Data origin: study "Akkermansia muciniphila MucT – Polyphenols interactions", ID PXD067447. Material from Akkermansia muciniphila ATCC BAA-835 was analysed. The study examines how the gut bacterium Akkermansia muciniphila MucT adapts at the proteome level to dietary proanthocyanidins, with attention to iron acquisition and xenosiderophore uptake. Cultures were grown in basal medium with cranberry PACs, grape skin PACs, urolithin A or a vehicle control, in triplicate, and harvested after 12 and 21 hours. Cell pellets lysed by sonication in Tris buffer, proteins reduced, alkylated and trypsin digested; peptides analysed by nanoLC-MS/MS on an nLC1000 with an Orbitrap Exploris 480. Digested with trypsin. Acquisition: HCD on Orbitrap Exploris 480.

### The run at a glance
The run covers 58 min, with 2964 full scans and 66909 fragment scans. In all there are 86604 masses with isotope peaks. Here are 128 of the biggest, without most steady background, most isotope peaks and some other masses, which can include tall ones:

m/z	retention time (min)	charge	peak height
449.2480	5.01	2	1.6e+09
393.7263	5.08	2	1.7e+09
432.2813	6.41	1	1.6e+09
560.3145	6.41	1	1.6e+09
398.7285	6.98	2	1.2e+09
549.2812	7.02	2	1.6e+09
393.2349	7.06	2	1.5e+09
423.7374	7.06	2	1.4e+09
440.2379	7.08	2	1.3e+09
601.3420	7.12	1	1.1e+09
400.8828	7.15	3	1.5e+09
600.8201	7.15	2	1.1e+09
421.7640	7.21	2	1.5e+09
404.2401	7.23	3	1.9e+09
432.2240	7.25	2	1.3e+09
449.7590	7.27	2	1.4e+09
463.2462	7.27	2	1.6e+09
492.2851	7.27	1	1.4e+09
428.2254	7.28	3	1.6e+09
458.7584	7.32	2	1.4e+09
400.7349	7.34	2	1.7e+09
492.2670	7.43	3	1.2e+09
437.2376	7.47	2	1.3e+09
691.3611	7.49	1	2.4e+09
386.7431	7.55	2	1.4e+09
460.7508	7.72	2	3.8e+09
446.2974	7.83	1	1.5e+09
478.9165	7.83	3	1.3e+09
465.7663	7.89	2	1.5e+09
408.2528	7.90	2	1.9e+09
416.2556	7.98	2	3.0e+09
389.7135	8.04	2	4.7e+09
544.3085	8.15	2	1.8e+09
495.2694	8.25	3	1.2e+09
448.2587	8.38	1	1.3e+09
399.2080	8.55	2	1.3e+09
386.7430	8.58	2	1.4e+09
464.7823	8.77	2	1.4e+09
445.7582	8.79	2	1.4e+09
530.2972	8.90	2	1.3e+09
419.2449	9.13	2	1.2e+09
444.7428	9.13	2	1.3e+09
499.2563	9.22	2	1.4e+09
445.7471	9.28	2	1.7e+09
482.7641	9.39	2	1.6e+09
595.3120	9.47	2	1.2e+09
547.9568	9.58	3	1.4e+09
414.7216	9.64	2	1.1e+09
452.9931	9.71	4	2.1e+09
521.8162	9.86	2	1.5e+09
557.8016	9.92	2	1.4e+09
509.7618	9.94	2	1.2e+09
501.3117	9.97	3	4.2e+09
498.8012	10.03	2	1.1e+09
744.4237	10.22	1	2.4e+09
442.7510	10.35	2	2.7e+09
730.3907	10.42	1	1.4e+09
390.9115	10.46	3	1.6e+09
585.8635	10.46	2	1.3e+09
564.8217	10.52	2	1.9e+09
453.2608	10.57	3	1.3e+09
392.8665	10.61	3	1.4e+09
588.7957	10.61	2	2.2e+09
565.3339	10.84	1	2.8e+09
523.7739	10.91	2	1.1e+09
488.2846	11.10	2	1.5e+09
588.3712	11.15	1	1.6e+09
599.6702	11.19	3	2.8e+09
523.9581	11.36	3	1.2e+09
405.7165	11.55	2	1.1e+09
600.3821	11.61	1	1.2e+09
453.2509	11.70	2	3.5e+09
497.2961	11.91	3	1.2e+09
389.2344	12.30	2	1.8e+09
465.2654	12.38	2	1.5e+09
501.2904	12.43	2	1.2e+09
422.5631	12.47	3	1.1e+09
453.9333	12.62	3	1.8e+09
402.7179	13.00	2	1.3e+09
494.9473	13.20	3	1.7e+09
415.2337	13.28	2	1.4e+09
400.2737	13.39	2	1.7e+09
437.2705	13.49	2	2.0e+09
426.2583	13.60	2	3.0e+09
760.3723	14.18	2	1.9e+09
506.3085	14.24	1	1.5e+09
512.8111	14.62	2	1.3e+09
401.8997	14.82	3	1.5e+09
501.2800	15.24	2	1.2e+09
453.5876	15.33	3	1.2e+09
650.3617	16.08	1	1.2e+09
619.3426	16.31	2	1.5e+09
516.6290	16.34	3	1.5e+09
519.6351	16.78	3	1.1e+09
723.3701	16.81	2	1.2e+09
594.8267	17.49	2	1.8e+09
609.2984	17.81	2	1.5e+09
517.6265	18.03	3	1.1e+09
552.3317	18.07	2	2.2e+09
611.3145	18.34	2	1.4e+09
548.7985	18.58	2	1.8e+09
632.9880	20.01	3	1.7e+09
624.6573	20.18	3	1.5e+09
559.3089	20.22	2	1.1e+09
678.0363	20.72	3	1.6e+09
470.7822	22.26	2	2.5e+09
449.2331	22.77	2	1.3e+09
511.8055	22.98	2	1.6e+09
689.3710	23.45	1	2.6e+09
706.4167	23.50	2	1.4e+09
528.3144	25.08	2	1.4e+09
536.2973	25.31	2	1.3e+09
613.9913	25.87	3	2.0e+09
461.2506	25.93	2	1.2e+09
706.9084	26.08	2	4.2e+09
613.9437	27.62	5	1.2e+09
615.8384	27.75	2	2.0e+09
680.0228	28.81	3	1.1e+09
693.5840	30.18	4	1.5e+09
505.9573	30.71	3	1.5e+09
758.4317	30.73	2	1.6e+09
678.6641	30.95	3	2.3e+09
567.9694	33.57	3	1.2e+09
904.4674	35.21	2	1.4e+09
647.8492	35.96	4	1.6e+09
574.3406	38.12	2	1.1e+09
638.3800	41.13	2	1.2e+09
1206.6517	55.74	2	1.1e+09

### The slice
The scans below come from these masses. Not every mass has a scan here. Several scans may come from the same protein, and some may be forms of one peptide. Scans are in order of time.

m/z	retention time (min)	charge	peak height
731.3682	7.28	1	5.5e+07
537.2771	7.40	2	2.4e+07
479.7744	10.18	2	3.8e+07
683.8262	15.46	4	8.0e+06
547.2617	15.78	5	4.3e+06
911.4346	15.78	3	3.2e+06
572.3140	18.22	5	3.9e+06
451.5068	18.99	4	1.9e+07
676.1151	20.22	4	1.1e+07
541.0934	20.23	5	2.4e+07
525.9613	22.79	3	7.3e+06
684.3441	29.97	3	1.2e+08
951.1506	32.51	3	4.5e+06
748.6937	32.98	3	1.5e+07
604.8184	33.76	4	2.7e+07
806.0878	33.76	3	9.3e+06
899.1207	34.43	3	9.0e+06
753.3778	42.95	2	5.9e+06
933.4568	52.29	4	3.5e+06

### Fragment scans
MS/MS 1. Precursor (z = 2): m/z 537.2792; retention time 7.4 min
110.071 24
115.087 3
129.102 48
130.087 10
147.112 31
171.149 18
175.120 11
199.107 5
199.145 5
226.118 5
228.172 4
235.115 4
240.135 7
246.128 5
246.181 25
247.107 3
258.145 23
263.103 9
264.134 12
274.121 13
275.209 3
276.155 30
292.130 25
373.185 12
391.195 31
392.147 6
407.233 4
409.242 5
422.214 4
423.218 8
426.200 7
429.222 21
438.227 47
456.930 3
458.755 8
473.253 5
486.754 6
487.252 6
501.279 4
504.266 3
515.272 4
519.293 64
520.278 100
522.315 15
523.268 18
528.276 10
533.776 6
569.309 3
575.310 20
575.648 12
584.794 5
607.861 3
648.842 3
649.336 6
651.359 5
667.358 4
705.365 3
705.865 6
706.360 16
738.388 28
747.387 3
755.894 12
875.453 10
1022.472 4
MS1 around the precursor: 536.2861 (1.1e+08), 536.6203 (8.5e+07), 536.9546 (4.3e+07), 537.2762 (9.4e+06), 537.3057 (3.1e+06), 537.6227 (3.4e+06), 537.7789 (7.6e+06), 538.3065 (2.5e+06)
Leading candidate: TPHSEPLHR 99%
Peak annotations:
110.071 24 Imm-H
115.087 3 n/a
129.102 48 n/a
130.087 10 n/a
147.112 31 n/a
171.149 18 n/a
175.120 11 y1
199.107 5 b2
199.145 5 n/a
226.118 5 n/a
228.172 4 n/a
235.115 4 n/a
240.135 7 n/a
246.128 5 n/a
246.181 25 n/a
247.107 3 n/a
258.145 23 n/a
263.103 9 n/a
264.134 12 n/a
274.121 13 n/a
275.209 3 n/a
276.155 30 n/a
292.130 25 n/a
373.185 12 n/a
391.195 31 n/a
392.147 6 n/a
407.233 4 n/a
409.242 5 n/a
422.214 4 n/a
423.218 8 n/a
426.200 7 n/a
429.222 21 y7-H2O 2+
438.227 47 y7 2+
456.930 3 n/a
458.755 8 n/a
473.253 5 n/a
486.754 6 y8 2+
487.252 6 y8 2+ isotope
501.279 4 n/a
504.266 3 n/a
515.272 4 n/a
519.293 64 n/a
520.278 100 n/a
522.315 15 y4
523.268 18 n/a
528.276 10 prec-H2O 2+
533.776 6 n/a
569.309 3 n/a
575.310 20 n/a
575.648 12 n/a
584.794 5 n/a
607.861 3 n/a
648.842 3 n/a
649.336 6 n/a
651.359 5 y5
667.358 4 n/a
705.365 3 n/a
705.865 6 n/a
706.360 16 n/a
738.388 28 y6
747.387 3 n/a
755.894 12 n/a
875.453 10 y7
1022.472 4 n/a

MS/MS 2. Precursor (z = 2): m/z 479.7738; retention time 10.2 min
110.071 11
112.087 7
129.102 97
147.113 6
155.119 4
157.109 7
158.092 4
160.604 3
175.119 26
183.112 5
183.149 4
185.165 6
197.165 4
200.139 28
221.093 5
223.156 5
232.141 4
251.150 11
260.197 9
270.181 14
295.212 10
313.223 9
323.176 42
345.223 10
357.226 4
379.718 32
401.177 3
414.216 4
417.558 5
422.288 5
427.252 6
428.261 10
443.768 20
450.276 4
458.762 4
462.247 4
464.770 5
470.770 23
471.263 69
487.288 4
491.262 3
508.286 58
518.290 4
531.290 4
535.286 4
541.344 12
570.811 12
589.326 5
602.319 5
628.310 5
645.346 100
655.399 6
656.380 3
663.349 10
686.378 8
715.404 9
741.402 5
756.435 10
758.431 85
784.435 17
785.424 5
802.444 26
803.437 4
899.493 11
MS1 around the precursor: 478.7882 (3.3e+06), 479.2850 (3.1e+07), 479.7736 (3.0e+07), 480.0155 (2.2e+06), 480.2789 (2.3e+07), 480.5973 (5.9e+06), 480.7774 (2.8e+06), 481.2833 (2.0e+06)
Leading candidate: no peptide assigned

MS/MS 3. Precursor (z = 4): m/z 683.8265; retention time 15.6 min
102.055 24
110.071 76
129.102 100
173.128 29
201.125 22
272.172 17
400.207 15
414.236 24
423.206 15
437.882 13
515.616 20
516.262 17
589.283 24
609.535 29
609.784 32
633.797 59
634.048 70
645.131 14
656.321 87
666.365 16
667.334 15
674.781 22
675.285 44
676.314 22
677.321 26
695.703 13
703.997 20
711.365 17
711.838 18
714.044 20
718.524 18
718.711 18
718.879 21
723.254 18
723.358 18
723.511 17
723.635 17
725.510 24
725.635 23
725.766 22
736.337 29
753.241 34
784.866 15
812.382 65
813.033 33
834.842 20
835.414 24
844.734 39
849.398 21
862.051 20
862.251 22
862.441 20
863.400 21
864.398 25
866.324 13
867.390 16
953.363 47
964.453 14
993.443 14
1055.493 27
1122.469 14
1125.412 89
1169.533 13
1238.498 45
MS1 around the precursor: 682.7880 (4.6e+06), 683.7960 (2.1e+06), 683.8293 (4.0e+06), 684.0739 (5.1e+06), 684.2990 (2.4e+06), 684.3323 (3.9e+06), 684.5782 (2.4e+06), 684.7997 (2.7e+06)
Leading candidate: VTPPPMPSEVEEQPGKDDSGHNEKK 90%
Peak annotations:
102.055 24 Imm-E
110.071 76 Imm-H
129.102 100 y1-H2O
173.128 29 a2
201.125 22 b2
272.172 17 n/a
400.207 15 y7 2+
414.236 24 n/a
423.206 15 internal PPPM
437.882 13 y12 3+
515.616 20 n/a
516.262 17 n/a
589.283 24 n/a
609.535 29 y22 4+
609.784 32 y22 4+ isotope
633.797 59 y23 4+
634.048 70 y23 4+ isotope
645.131 14 n/a
656.321 87 y12 2+
666.365 16 n/a
667.334 15 n/a
674.781 22 n/a
675.285 44 n/a
676.314 22 n/a
677.321 26 n/a
695.703 13 n/a
703.997 20 y19 3+
711.365 17 n/a
711.838 18 y13-NH3 2+
714.044 20 n/a
718.524 18 n/a
718.711 18 n/a
718.879 21 n/a
723.254 18 n/a
723.358 18 n/a
723.511 17 n/a
723.635 17 n/a
725.510 24 n/a
725.635 23 n/a
725.766 22 n/a
736.337 29 n/a
753.241 34 n/a
784.866 15 y14 2+
812.382 65 y22 3+
813.033 33 n/a
834.842 20 n/a
835.414 24 n/a
844.734 39 y23 3+
849.398 21 y15 2+
862.051 20 n/a
862.251 22 n/a
862.441 20 n/a
863.400 21 n/a
864.398 25 n/a
866.324 13 n/a
867.390 16 n/a
953.363 47 n/a
964.453 14 n/a
993.443 14 n/a
1055.493 27 y19 2+
1122.469 14 n/a
1125.412 89 n/a
1169.533 13 y21 2+
1238.498 45 n/a

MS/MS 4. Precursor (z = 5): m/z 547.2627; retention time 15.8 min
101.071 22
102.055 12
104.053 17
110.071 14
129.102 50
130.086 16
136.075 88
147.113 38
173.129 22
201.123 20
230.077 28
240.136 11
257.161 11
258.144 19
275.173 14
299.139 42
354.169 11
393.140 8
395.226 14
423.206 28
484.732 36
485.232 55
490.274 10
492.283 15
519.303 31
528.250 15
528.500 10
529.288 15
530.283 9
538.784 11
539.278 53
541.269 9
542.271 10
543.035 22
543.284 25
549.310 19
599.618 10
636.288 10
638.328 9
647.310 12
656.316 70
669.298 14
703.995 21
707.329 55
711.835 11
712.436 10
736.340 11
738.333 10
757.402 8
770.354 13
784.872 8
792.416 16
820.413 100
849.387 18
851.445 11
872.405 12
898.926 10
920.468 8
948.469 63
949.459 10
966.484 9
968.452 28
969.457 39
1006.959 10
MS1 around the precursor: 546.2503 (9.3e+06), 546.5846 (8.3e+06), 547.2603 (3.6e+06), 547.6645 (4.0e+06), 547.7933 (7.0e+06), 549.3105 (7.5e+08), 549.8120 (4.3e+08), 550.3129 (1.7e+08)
Same neutral mass as scan 3, in a different charge state and at about the same time. Shared peaks include that scan's b2, y12 2+, y14 2+, y15 2+ and y19 3+.
Leading candidate: VTPPPMPSEVEEQPGKDDSGHNEKK 90%
Peak annotations:
101.071 22 Imm-Q
102.055 12 Imm-E
104.053 17 Imm-M
110.071 14 Imm-H
129.102 50 y1-H2O
130.086 16 y1-NH3
136.075 88 n/a
147.113 38 y1
173.129 22 a2
201.123 20 b2
230.077 28 n/a
240.136 11 n/a
257.161 11 n/a
258.144 19 n/a
275.173 14 n/a
299.139 42 n/a
354.169 11 n/a
393.140 8 n/a
395.226 14 b4
423.206 28 internal PPPM
484.732 36 n/a
485.232 55 n/a
490.274 10 n/a
492.283 15 b5
519.303 31 n/a
528.250 15 n/a
528.500 10 n/a
529.288 15 n/a
530.283 9 n/a
538.784 11 n/a
539.278 53 n/a
541.269 9 n/a
542.271 10 n/a
543.035 22 n/a
543.284 25 n/a
549.310 19 n/a
599.618 10 y16 3+
636.288 10 n/a
638.328 9 y5-NH3
647.310 12 y12-H2O 2+
656.316 70 y12 2+
669.298 14 n/a
703.995 21 y19 3+
707.329 55 n/a
711.835 11 y13-NH3 2+
712.436 10 n/a
736.340 11 n/a
738.333 10 n/a
757.402 8 n/a
770.354 13 n/a
784.872 8 y14 2+
792.416 16 n/a
820.413 100 n/a
849.387 18 y15 2+
851.445 11 n/a
872.405 12 n/a
898.926 10 y16 2+
920.468 8 n/a
948.469 63 n/a
949.459 10 n/a
966.484 9 n/a
968.452 28 n/a
969.457 39 n/a
1006.959 10 y18 2+
Apparently also in the isolation window: SRFMNALQK/2 at m/z 547.79, with y2 275.173, b5 636.288, b6 707.329, b7 820.413, y7 851.445, b8 948.469

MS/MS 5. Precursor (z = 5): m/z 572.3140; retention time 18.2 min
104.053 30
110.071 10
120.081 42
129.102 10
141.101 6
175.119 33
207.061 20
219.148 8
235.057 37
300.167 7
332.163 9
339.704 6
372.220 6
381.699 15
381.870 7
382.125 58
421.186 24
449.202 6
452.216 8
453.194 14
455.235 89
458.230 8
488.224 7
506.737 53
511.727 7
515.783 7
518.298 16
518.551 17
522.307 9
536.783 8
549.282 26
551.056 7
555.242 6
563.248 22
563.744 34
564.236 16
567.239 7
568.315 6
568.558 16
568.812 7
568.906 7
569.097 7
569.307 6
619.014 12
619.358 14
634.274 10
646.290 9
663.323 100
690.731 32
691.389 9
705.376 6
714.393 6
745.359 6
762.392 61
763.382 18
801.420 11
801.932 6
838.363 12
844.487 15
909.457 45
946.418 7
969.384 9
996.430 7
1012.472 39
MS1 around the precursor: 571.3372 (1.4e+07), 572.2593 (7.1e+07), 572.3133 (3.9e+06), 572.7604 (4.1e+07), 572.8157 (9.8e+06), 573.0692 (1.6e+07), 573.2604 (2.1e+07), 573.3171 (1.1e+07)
Leading candidate: not identified

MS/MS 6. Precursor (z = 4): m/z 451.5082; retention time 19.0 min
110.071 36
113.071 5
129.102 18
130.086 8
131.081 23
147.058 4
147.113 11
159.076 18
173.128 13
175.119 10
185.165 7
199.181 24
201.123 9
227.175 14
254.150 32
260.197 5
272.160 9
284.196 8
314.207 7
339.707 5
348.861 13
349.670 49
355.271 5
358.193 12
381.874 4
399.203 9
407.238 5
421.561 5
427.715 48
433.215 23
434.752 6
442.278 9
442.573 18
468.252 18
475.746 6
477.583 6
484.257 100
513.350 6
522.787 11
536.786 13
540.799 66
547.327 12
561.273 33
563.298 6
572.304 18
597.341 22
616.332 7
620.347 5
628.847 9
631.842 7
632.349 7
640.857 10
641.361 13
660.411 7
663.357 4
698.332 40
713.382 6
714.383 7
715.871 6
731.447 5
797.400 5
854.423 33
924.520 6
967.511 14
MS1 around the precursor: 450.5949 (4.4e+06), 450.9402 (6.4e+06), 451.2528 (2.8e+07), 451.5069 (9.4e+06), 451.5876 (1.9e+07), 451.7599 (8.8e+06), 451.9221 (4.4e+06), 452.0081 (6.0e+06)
Leading candidate: RITAVHEAGHAIC(+71.04)LLK 90%
Peak annotations:
110.071 36 Imm-H
113.071 5 n/a
129.102 18 y1-H2O
130.086 8 y1-NH3
131.081 23 n/a
147.058 4 n/a
147.113 11 y1
159.076 18 n/a
173.128 13 n/a
175.119 10 n/a
185.165 7 n/a
199.181 24 n/a
201.123 9 n/a
227.175 14 n/a
254.150 32 internal TAV-H2O
260.197 5 y2
272.160 9 internal TAV
284.196 8 n/a
314.207 7 n/a
339.707 5 b6 2+
348.861 13 n/a
349.670 49 n/a
355.271 5 y3-H2O
358.193 12 b10 3+
381.874 4 b11 3+
399.203 9 n/a
407.238 5 n/a
421.561 5 y11 3+
427.715 48 n/a
433.215 23 n/a
434.752 6 n/a
442.278 9 b4
442.573 18 n/a
468.252 18 b9 2+
475.746 6 n/a
477.583 6 b13 3+
484.257 100 n/a
513.350 6 n/a
522.787 11 n/a
536.786 13 b10 2+
540.799 66 n/a
547.327 12 y4
561.273 33 n/a
563.298 6 n/a
572.304 18 b11 2+
597.341 22 n/a
616.332 7 n/a
620.347 5 n/a
628.847 9 b12 2+
631.842 7 y11 2+
632.349 7 y11 2+ isotope
640.857 10 n/a
641.361 13 n/a
660.411 7 y5
663.357 4 n/a
698.332 40 n/a
713.382 6 n/a
714.383 7 n/a
715.871 6 b13 2+
731.447 5 y6
797.400 5 n/a
854.423 33 n/a
924.520 6 n/a
967.511 14 n/a

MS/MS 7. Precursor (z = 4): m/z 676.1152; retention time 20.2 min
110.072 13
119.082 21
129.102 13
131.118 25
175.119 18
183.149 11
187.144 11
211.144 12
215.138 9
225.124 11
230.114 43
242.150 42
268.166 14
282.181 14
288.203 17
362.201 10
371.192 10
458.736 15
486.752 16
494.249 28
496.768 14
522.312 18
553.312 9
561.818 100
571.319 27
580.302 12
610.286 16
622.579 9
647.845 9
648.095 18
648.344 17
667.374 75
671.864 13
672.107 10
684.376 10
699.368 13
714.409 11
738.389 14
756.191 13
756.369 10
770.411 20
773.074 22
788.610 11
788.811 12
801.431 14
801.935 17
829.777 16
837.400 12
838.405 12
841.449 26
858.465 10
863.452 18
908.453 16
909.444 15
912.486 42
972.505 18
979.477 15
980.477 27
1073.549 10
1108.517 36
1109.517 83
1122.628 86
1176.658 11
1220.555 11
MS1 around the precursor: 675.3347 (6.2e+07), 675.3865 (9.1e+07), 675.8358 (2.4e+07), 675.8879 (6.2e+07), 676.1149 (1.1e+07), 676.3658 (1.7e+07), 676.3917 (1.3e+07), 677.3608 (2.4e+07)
Against scan 1, the neutral mass is about 1627.89 Da heavier. The peaks in common include that scan's y1, y6 and y8 2+.
Leading candidate: ITAVHEAGHAIC(+71.04)LLKTPHSEPLHR 90%
Peak annotations:
110.072 13 Imm-H
119.082 21 n/a
129.102 13 n/a
131.118 25 n/a
175.119 18 y1
183.149 11 n/a
187.144 11 a2
211.144 12 n/a
215.138 9 b2
225.124 11 n/a
230.114 43 n/a
242.150 42 n/a
268.166 14 b3-H2O
282.181 14 n/a
288.203 17 n/a
362.201 10 n/a
371.192 10 n/a
458.736 15 b9 2+
486.752 16 y8 2+
494.249 28 b10 2+
496.768 14 n/a
522.312 18 b5
553.312 9 n/a
561.818 100 n/a
571.319 27 n/a
580.302 12 n/a
610.286 16 n/a
622.579 9 y22 4+
647.845 9 y23 4+
648.095 18 y23 4+ isotope
648.344 17 y23 4+ 2nd isotope
667.374 75 n/a
671.864 13 prec-NH3 4+
672.107 10 n/a
684.376 10 b19 3+
699.368 13 n/a
714.409 11 y12 2+
738.389 14 y6
756.191 13 n/a
756.369 10 n/a
770.411 20 n/a
773.074 22 y20 3+
788.610 11 n/a
788.811 12 n/a
801.431 14 y13 2+
801.935 17 y13 2+ isotope
829.777 16 y22 3+
837.400 12 n/a
838.405 12 n/a
841.449 26 n/a
858.465 10 n/a
863.452 18 y23 3+
908.453 16 n/a
909.444 15 n/a
912.486 42 n/a
972.505 18 y8
979.477 15 n/a
980.477 27 n/a
1073.549 10 y9
1108.517 36 n/a
1109.517 83 n/a
1122.628 86 n/a
1176.658 11 n/a
1220.555 11 n/a

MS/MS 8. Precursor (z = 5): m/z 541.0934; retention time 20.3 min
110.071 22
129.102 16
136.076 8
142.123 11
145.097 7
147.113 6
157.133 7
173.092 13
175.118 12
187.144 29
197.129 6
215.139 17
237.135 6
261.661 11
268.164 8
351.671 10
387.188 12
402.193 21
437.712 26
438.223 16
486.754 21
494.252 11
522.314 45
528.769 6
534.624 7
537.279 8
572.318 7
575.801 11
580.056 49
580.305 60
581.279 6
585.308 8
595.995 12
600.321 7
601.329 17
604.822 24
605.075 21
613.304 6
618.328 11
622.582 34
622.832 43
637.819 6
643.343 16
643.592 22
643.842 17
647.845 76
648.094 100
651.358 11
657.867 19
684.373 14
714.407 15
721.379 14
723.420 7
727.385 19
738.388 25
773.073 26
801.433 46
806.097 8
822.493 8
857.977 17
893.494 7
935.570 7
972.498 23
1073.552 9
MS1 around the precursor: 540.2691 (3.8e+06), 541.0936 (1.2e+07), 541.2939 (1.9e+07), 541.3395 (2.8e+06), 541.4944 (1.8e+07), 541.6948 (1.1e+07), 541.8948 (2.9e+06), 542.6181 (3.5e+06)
The same neutral mass as scan 7, in a different charge state and at about the same time. Recurring here: that scan's y1, y6, y8, y8 2+, y9, y12 2+, y13 2+ and y20 3+.
Leading candidate: ITAVHEAGHAIC(+71.04)LLKTPHSEPLHR 90%
Peak annotations:
110.071 22 Imm-H
129.102 16 n/a
136.076 8 n/a
142.123 11 n/a
145.097 7 internal TA-CO
147.113 6 n/a
157.133 7 n/a
173.092 13 internal TA
175.118 12 y1
187.144 29 a2
197.129 6 b2-H2O
215.139 17 b2
237.135 6 internal VH
261.661 11 y4 2+
268.164 8 b3-H2O
351.671 10 n/a
387.188 12 n/a
402.193 21 n/a
437.712 26 n/a
438.223 16 y7 2+
486.754 21 y8 2+
494.252 11 b10 2+
522.314 45 y4
528.769 6 y9-NH3 2+
534.624 7 y13 3+
537.279 8 y9 2+
572.318 7 y14 3+
575.801 11 n/a
580.056 49 n/a
580.305 60 n/a
581.279 6 n/a
585.308 8 n/a
595.995 12 y15 3+
600.321 7 n/a
601.329 17 y10 2+
604.822 24 n/a
605.075 21 n/a
613.304 6 n/a
618.328 11 n/a
622.582 34 n/a
622.832 43 n/a
637.819 6 b12 2+
643.343 16 n/a
643.592 22 n/a
643.842 17 n/a
647.845 76 n/a
648.094 100 n/a
651.358 11 n/a
657.867 19 y11 2+
684.373 14 b19 3+
714.407 15 y12 2+
721.379 14 n/a
723.420 7 n/a
727.385 19 b20 3+
738.388 25 y6
773.073 26 y20 3+
801.433 46 y13 2+
806.097 8 y21 3+
822.493 8 n/a
857.977 17 y14 2+
893.494 7 y15 2+
935.570 7 n/a
972.498 23 y8
1073.552 9 y9

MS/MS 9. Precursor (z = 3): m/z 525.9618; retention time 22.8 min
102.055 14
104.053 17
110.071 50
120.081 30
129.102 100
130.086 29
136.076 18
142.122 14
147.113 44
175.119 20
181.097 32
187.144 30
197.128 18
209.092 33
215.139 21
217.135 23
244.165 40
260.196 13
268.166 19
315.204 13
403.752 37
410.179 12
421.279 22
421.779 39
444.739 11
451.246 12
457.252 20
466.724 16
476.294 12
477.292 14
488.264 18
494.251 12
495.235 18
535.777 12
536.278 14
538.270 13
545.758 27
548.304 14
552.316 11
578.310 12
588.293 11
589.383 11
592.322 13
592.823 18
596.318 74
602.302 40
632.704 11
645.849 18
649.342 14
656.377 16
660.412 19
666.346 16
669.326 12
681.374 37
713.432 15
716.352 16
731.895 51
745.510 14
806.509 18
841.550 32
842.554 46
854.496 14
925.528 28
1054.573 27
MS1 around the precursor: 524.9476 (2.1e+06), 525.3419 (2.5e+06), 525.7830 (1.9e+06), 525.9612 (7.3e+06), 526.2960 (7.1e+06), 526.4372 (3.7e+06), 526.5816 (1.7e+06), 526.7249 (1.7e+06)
Compared with scan 6, the neutral mass is about 227.14 Da lighter. Shared peaks include scan 6's y1 and y2. Shifted by that mass, divided by the ion's charge: scan 6's b4 to 215.139 (b2 here), b13 2+ to 602.302 (b12 2+ here).
Leading candidate: ITAVHEAGHAICLLK 99%
Peak annotations:
102.055 14 Imm-E
104.053 17 n/a
110.071 50 Imm-H
120.081 30 n/a
129.102 100 y1-H2O
130.086 29 y1-NH3
136.076 18 n/a
142.122 14 n/a
147.113 44 y1
175.119 20 n/a
181.097 32 n/a
187.144 30 y3 2+
197.128 18 b2-H2O
209.092 33 n/a
215.139 21 b2
217.135 23 n/a
244.165 40 n/a
260.196 13 y2
268.166 19 b3-H2O
315.204 13 n/a
403.752 37 n/a
410.179 12 n/a
421.279 22 n/a
421.779 39 n/a
444.739 11 n/a
451.246 12 n/a
457.252 20 n/a
466.724 16 n/a
476.294 12 y4
477.292 14 n/a
488.264 18 y14 3+
494.251 12 b10 2+
495.235 18 n/a
535.777 12 n/a
536.278 14 n/a
538.270 13 n/a
545.758 27 n/a
548.304 14 n/a
552.316 11 n/a
578.310 12 n/a
588.293 11 n/a
589.383 11 n/a
592.322 13 n/a
592.823 18 n/a
596.318 74 y11 2+
602.302 40 b12 2+
632.704 11 n/a
645.849 18 y12 2+
649.342 14 n/a
656.377 16 n/a
660.412 19 y6
666.346 16 n/a
669.326 12 n/a
681.374 37 y13 2+
713.432 15 n/a
716.352 16 n/a
731.895 51 y14 2+
745.510 14 n/a
806.509 18 n/a
841.550 32 n/a
842.554 46 n/a
854.496 14 y8
925.528 28 y9
1054.573 27 y10

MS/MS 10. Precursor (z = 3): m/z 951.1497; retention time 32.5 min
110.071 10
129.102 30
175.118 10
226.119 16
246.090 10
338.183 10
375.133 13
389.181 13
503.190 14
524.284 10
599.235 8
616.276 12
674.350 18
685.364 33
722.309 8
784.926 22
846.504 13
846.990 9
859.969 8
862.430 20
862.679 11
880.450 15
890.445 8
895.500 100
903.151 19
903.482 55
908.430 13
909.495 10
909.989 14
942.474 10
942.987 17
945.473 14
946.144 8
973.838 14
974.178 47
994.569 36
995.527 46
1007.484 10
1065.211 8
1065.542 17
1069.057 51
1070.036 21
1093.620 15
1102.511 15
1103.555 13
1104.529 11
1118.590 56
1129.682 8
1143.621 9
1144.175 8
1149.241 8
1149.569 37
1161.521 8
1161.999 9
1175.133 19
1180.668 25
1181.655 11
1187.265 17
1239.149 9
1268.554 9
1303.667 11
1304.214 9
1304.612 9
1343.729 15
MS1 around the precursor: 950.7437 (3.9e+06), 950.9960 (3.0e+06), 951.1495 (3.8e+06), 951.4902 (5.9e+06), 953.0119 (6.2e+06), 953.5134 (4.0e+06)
Leading candidate: C(+71.04)AEQIVFGDVTSGATGDIKSATNLARR 40%
Peak annotations:
110.071 10 n/a
129.102 30 n/a
175.118 10 y1
226.119 16 n/a
246.090 10 b2
338.183 10 n/a
375.133 13 b3
389.181 13 n/a
503.190 14 b4
524.284 10 n/a
599.235 8 n/a
616.276 12 b5
674.350 18 n/a
685.364 33 n/a
722.309 8 n/a
784.926 22 n/a
846.504 13 n/a
846.990 9 n/a
859.969 8 y17 2+
862.430 20 b7
862.679 11 n/a
880.450 15 n/a
890.445 8 n/a
895.500 100 n/a
903.151 19 n/a
903.482 55 n/a
908.430 13 n/a
909.495 10 y18 2+
909.989 14 y18 2+ isotope
942.474 10 n/a
942.987 17 n/a
945.473 14 prec-NH3 3+
946.144 8 n/a
973.838 14 n/a
974.178 47 n/a
994.569 36 n/a
995.527 46 y20 2+
1007.484 10 n/a
1065.211 8 n/a
1065.542 17 n/a
1069.057 51 y21 2+
1070.036 21 n/a
1093.620 15 n/a
1102.511 15 n/a
1103.555 13 n/a
1104.529 11 n/a
1118.590 56 y22 2+
1129.682 8 y10
1143.621 9 n/a
1144.175 8 n/a
1149.241 8 n/a
1149.569 37 n/a
1161.521 8 n/a
1161.999 9 n/a
1175.133 19 y23 2+
1180.668 25 n/a
1181.655 11 n/a
1187.265 17 n/a
1239.149 9 y24 2+
1268.554 9 n/a
1303.667 11 y25 2+
1304.214 9 n/a
1304.612 9 n/a
1343.729 15 n/a

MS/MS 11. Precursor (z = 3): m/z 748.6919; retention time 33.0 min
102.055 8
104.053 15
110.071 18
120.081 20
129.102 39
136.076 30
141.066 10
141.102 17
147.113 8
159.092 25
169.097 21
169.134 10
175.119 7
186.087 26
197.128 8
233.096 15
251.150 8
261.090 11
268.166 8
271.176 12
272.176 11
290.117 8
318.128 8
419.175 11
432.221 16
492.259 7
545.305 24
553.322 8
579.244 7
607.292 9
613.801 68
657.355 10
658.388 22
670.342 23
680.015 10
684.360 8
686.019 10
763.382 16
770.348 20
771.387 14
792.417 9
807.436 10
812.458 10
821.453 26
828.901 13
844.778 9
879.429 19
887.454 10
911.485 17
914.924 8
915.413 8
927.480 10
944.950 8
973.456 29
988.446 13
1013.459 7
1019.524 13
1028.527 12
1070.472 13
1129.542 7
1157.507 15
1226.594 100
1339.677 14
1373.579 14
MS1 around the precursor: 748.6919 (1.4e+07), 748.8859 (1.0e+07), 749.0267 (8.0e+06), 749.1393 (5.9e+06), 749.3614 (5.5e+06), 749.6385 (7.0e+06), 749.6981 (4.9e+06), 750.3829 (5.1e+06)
Leading candidate: GGALGMTMWLPSDDKMHQLR 90%
Peak annotations:
102.055 8 n/a
104.053 15 Imm-M
110.071 18 Imm-H
120.081 20 n/a
129.102 39 n/a
136.076 30 n/a
141.066 10 n/a
141.102 17 n/a
147.113 8 n/a
159.092 25 Imm-W
169.097 21 n/a
169.134 10 n/a
175.119 7 y1
186.087 26 b3
197.128 8 n/a
233.096 15 internal MT
251.150 8 n/a
261.090 11 n/a
268.166 8 n/a
271.176 12 y2-NH3
272.176 11 n/a
290.117 8 internal GMT
318.128 8 internal MW
419.175 11 internal TMW
432.221 16 n/a
492.259 7 n/a
545.305 24 n/a
553.322 8 y4
579.244 7 n/a
607.292 9 n/a
613.801 68 y10 2+
657.355 10 n/a
658.388 22 n/a
670.342 23 y11 2+
680.015 10 n/a
684.360 8 y5
686.019 10 n/a
763.382 16 y12 2+
770.348 20 n/a
771.387 14 n/a
792.417 9 n/a
807.436 10 n/a
812.458 10 y6
821.453 26 n/a
828.901 13 y13 2+
844.778 9 n/a
879.429 19 y14 2+
887.454 10 n/a
911.485 17 n/a
914.924 8 n/a
915.413 8 n/a
927.480 10 y7
944.950 8 y15 2+
973.456 29 y16 2+
988.446 13 n/a
1013.459 7 n/a
1019.524 13 n/a
1028.527 12 n/a
1070.472 13 n/a
1129.542 7 y9
1157.507 15 n/a
1226.594 100 y10
1339.677 14 y11
1373.579 14 n/a
Apparently also in the isolation window: HLNIKPQVDRYTFPSGNSLYLLAEGR/4 at m/z 747.90, with b2 251.150, y4 432.221, y5 545.305, y6 658.388, y7 821.453

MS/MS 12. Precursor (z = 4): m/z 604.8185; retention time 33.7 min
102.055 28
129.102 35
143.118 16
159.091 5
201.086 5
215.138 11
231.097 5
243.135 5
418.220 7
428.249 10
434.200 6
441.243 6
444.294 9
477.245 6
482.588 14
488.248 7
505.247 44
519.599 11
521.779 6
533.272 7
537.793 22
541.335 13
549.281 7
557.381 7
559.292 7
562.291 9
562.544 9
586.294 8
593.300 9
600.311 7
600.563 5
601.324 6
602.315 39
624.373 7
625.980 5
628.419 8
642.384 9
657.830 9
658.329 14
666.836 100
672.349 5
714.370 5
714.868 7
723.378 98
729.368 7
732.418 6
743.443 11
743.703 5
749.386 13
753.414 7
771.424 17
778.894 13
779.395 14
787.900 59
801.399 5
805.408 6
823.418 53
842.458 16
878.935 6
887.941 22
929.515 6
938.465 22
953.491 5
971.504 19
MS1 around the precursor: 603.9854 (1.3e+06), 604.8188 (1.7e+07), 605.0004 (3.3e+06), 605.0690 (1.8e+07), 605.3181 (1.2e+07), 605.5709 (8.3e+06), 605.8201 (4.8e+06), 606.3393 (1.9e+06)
Leading candidate: GLKEITEAELEEARDKVSWGR 99%
Peak annotations:
102.055 28 Imm-E
129.102 35 n/a
143.118 16 a2
159.091 5 Imm-W
201.086 5 internal EA
215.138 11 internal IT
231.097 5 internal TE
243.135 5 internal EI
418.220 7 y3
428.249 10 b4
434.200 6 n/a
441.243 6 n/a
444.294 9 n/a
477.245 6 b9-H2O 2+
482.588 14 y12 3+
488.248 7 n/a
505.247 44 y4
519.599 11 n/a
521.779 6 n/a
533.272 7 n/a
537.793 22 y9 2+
541.335 13 b5
549.281 7 y14 3+
557.381 7 n/a
559.292 7 n/a
562.291 9 y19 4+
562.544 9 y19 4+ isotope
586.294 8 n/a
593.300 9 n/a
600.311 7 prec-H2O 4+
600.563 5 prec-NH3 4+
601.324 6 n/a
602.315 39 y10 2+
624.373 7 b6-H2O
625.980 5 y16 3+
628.419 8 n/a
642.384 9 b6
657.830 9 y11-H2O 2+
658.329 14 y11-NH3 2+
666.836 100 y11 2+
672.349 5 n/a
714.370 5 y12-H2O 2+
714.868 7 y12-NH3 2+
723.378 98 y12 2+
729.368 7 n/a
732.418 6 y6
743.443 11 n/a
743.703 5 n/a
749.386 13 y19 3+
753.414 7 b7-H2O
771.424 17 b7
778.894 13 y13-H2O 2+
779.395 14 y13-H2O 2+ isotope
787.900 59 y13 2+
801.399 5 n/a
805.408 6 n/a
823.418 53 y14 2+
842.458 16 b8
878.935 6 y15-H2O 2+
887.941 22 y15 2+
929.515 6 n/a
938.465 22 y16 2+
953.491 5 b9-H2O
971.504 19 b9

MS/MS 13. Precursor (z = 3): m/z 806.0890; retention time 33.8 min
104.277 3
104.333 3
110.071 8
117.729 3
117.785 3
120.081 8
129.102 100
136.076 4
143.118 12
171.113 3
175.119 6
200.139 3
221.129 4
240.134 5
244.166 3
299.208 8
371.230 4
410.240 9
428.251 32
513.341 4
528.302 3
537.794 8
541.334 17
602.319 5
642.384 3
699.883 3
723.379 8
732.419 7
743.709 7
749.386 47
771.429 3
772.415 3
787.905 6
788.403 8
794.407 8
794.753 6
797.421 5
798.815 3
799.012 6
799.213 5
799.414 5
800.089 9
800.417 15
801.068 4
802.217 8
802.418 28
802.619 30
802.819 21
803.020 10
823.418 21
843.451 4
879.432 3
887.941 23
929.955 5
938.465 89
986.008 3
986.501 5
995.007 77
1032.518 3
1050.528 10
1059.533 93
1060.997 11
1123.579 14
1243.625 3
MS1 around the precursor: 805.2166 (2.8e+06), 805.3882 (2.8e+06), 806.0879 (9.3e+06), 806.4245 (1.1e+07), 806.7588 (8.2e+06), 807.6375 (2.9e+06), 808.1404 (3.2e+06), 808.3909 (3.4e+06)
Same neutral mass as scan 12, at another charge and at about the same time. The peaks in common include that scan's y9 2+, y10 2+, y12 2+, y13 2+, y14 2+, y15 2+, y16 2+ and y19 3+.
Leading candidate: GLKEITEAELEEARDKVSWGR 99%
Peak annotations:
104.277 3 n/a
104.333 3 n/a
110.071 8 n/a
117.729 3 n/a
117.785 3 n/a
120.081 8 n/a
129.102 100 n/a
136.076 4 n/a
143.118 12 a2
171.113 3 b2
175.119 6 y1
200.139 3 n/a
221.129 4 n/a
240.134 5 n/a
244.166 3 n/a
299.208 8 b3
371.230 4 internal LKE
410.240 9 b4-H2O
428.251 32 b4
513.341 4 a5
528.302 3 n/a
537.794 8 y9 2+
541.334 17 b5
602.319 5 y10 2+
642.384 3 b6
699.883 3 n/a
723.379 8 y12 2+
732.419 7 y6
743.709 7 n/a
749.386 47 y19 3+
771.429 3 b7
772.415 3 n/a
787.905 6 y13 2+
788.403 8 y13 2+ isotope
794.407 8 n/a
794.753 6 n/a
797.421 5 n/a
798.815 3 n/a
799.012 6 n/a
799.213 5 n/a
799.414 5 n/a
800.089 9 prec-H2O 3+
800.417 15 prec-NH3 3+
801.068 4 n/a
802.217 8 n/a
802.418 28 n/a
802.619 30 n/a
802.819 21 n/a
803.020 10 n/a
823.418 21 y14 2+
843.451 4 n/a
879.432 3 y15-NH3 2+
887.941 23 y15 2+
929.955 5 y16-NH3 2+
938.465 89 y16 2+
986.008 3 y17-H2O 2+
986.501 5 y17-H2O 2+ isotope
995.007 77 y17 2+
1032.518 3 n/a
1050.528 10 y18-H2O 2+
1059.533 93 y18 2+
1060.997 11 n/a
1123.579 14 y19 2+
1243.625 3 n/a

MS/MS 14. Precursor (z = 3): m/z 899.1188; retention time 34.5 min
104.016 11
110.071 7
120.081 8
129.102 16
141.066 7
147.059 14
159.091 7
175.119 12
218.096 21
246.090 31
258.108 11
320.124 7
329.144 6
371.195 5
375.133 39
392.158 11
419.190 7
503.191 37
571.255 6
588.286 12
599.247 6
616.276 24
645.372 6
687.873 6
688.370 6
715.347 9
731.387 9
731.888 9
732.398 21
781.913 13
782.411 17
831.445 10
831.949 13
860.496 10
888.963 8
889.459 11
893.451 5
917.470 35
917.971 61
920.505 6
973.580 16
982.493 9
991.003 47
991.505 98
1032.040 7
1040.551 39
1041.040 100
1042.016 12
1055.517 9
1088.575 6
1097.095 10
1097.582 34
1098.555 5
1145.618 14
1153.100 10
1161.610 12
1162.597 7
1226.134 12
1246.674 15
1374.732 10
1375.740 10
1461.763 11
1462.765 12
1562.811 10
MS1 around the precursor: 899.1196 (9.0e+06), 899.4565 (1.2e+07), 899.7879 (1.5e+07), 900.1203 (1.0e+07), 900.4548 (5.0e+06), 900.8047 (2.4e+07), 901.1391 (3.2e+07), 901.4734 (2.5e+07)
Leading candidate: C(+71.04)AEQIVFGDVTSGATGDIKSATNLAR 70%
Peak annotations:
104.016 11 n/a
110.071 7 n/a
120.081 8 Imm-F
129.102 16 n/a
141.066 7 n/a
147.059 14 a1
159.091 7 n/a
175.119 12 y1
218.096 21 a2
246.090 31 b2
258.108 11 internal EQ
320.124 7 internal FGD
329.144 6 internal AEQ
371.195 5 internal EQI
375.133 39 b3
392.158 11 n/a
419.190 7 internal VFGD
503.191 37 b4
571.255 6 n/a
588.286 12 n/a
599.247 6 b5-NH3
616.276 24 b5
645.372 6 y6
687.873 6 y14 2+
688.370 6 y14 2+ isotope
715.347 9 b6
731.387 9 y15 2+
731.888 9 y15 2+ isotope
732.398 21 y7
781.913 13 y16 2+
782.411 17 y16 2+ isotope
831.445 10 y17 2+
831.949 13 y17 2+ isotope
860.496 10 y8
888.963 8 y18 2+
889.459 11 y18 2+ isotope
893.451 5 prec-NH3 3+
917.470 35 y19 2+
917.971 61 y19 2+ isotope
920.505 6 n/a
973.580 16 y9
982.493 9 n/a
991.003 47 y20 2+
991.505 98 y20 2+ isotope
1032.040 7 n/a
1040.551 39 y21 2+
1041.040 100 n/a
1042.016 12 n/a
1055.517 9 n/a
1088.575 6 y22-NH3 2+
1097.095 10 y22 2+
1097.582 34 n/a
1098.555 5 n/a
1145.618 14 y11
1153.100 10 n/a
1161.610 12 n/a
1162.597 7 n/a
1226.134 12 n/a
1246.674 15 y12
1374.732 10 y14
1375.740 10 y14 isotope
1461.763 11 y15
1462.765 12 y15 isotope
1562.811 10 y16

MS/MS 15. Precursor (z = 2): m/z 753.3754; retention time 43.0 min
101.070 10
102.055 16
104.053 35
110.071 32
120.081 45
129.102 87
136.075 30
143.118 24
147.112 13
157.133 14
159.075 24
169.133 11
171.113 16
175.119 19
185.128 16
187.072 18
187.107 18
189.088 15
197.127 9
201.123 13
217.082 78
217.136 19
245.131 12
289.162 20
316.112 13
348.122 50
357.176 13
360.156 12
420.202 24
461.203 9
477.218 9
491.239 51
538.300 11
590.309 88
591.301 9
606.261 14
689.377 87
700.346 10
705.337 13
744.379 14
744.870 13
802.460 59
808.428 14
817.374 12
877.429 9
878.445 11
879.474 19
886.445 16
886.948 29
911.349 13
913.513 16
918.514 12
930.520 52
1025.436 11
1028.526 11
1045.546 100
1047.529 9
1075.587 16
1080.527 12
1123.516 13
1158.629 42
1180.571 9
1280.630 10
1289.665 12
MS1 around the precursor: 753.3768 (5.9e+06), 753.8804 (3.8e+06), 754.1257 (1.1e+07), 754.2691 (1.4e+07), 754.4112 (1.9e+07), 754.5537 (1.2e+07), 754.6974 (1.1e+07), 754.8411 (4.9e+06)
Leading candidate: SEMLDQLVVAMGGR 99%
Peak annotations:
101.070 10 Imm-Q
102.055 16 Imm-E
104.053 35 Imm-M
110.071 32 n/a
120.081 45 n/a
129.102 87 n/a
136.075 30 n/a
143.118 24 internal VA-CO
147.112 13 n/a
157.133 14 n/a
159.075 24 n/a
169.133 11 n/a
171.113 16 internal VA
175.119 19 y1
185.128 16 n/a
187.072 18 n/a
187.107 18 n/a
189.088 15 a2
197.127 9 n/a
201.123 13 n/a
217.082 78 b2
217.136 19 internal ML-CO
245.131 12 internal ML
289.162 20 y3
316.112 13 n/a
348.122 50 b3
357.176 13 internal LDQ
360.156 12 internal MLD
420.202 24 y4
461.203 9 b4
477.218 9 n/a
491.239 51 y5
538.300 11 n/a
590.309 88 y6
591.301 9 n/a
606.261 14 n/a
689.377 87 y7
700.346 10 n/a
705.337 13 n/a
744.379 14 n/a
744.870 13 prec-NH3 2+
802.460 59 y8
808.428 14 n/a
817.374 12 b7
877.429 9 n/a
878.445 11 n/a
879.474 19 n/a
886.445 16 n/a
886.948 29 n/a
911.349 13 n/a
913.513 16 n/a
918.514 12 n/a
930.520 52 y9
1025.436 11 n/a
1028.526 11 y10-NH3
1045.546 100 y10
1047.529 9 n/a
1075.587 16 n/a
1080.527 12 n/a
1123.516 13 n/a
1158.629 42 y11
1180.571 9 n/a
1280.630 10 n/a
1289.665 12 y12

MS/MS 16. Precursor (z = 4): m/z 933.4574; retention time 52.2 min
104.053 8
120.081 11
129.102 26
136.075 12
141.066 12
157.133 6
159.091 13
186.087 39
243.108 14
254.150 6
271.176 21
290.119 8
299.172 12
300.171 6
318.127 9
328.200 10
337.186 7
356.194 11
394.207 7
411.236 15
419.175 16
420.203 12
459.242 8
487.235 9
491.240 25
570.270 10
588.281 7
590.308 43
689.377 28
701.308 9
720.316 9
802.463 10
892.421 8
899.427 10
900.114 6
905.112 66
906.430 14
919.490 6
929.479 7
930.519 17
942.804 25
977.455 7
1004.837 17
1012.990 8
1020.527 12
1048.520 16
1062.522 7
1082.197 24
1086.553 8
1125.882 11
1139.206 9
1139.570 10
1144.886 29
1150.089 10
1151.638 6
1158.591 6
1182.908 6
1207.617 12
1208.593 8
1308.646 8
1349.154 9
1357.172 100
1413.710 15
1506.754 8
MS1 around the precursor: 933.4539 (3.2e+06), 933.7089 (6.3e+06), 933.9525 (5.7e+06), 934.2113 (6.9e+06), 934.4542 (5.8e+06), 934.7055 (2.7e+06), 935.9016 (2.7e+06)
Against scan 11, the neutral mass is about 1486.75 Da heavier. Shared peaks include that scan's b3. Moved by the same mass, divided by the ion's charge: scan 11's y10 2+ to 1357.172 (y24 2+ here), y11 2+ to 1413.710 (y25 2+ here), y12 2+ to 1506.754 (y26 2+ here).
Leading candidate: GGALGMTMWLPSDDKMHQLRSEMLDQLVVAMGGR 99%
Peak annotations:
104.053 8 Imm-M
120.081 11 n/a
129.102 26 n/a
136.075 12 n/a
141.066 12 n/a
157.133 6 n/a
159.091 13 Imm-W
186.087 39 b3
243.108 14 n/a
254.150 6 n/a
271.176 21 a4
290.119 8 internal GMT
299.172 12 b4
300.171 6 internal WL
318.127 9 internal MW
328.200 10 a5
337.186 7 n/a
356.194 11 b5
394.207 7 n/a
411.236 15 n/a
419.175 16 internal TMW
420.203 12 y4
459.242 8 a6
487.235 9 b6
491.240 25 y5
570.270 10 b7-H2O
588.281 7 b7
590.308 43 y6
689.377 28 y7
701.308 9 b8-H2O
720.316 9 n/a
802.463 10 y8
892.421 8 n/a
899.427 10 n/a
900.114 6 n/a
905.112 66 y24 3+
906.430 14 n/a
919.490 6 n/a
929.479 7 n/a
930.519 17 y9
942.804 25 y25 3+
977.455 7 n/a
1004.837 17 y26 3+
1012.990 8 n/a
1020.527 12 y18 2+
1048.520 16 y27 3+
1062.522 7 n/a
1082.197 24 y28 3+
1086.553 8 n/a
1125.882 11 y29 3+
1139.206 9 n/a
1139.570 10 n/a
1144.886 29 y30 3+
1150.089 10 y20 2+
1151.638 6 n/a
1158.591 6 n/a
1182.908 6 n/a
1207.617 12 y21 2+
1208.593 8 n/a
1308.646 8 y23 2+
1349.154 9 n/a
1357.172 100 y24 2+
1413.710 15 y25 2+
1506.754 8 y26 2+

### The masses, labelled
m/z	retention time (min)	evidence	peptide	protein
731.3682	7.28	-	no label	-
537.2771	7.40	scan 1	TPHSEPLHR	ftsH
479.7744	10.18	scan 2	no label	-
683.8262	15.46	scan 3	VTPPPMPSEVEEQPGKDDSGHNEKK	ftsH
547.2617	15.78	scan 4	VTPPPMPSEVEEQPGKDDSGHNEKK	ftsH
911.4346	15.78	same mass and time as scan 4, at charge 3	VTPPPMPSEVEEQPGKDDSGHNEKK	ftsH
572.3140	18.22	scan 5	no label	-
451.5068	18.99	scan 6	RITAVHEAGHAIC(+71.04)LLK	ftsH
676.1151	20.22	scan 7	ITAVHEAGHAIC(+71.04)LLKTPHSEPLHR	ftsH
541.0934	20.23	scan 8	ITAVHEAGHAIC(+71.04)LLKTPHSEPLHR	ftsH
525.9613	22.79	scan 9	ITAVHEAGHAICLLK	ftsH
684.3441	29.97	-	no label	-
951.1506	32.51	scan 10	C(+71.04)AEQIVFGDVTSGATGDIKSATNLARR (only a guess)	ftsH, if the peptide is right
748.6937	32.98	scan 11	GGALGMTMWLPSDDKMHQLR	ftsH
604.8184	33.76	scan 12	GLKEITEAELEEARDKVSWGR	ftsH
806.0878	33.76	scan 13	GLKEITEAELEEARDKVSWGR	ftsH
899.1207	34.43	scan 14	C(+71.04)AEQIVFGDVTSGATGDIKSATNLAR (uncertain)	ftsH, if the peptide is right
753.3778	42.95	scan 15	SEMLDQLVVAMGGR	ftsH
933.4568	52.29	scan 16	GGALGMTMWLPSDDKMHQLRSEMLDQLVVAMGGR	ftsH

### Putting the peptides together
- Scans 1, 3, 4, 6, 7, 8, 9, 11, 12, 13, 15 and 16: 9 peptides of ATP-dependent zinc metalloprotease FtsH (ftsH, B2UMY1). These scans cover residues 517-537, 550-574, 581-614 and 745-769 of its 812 residues. Scans 10 and 14 may belong here too.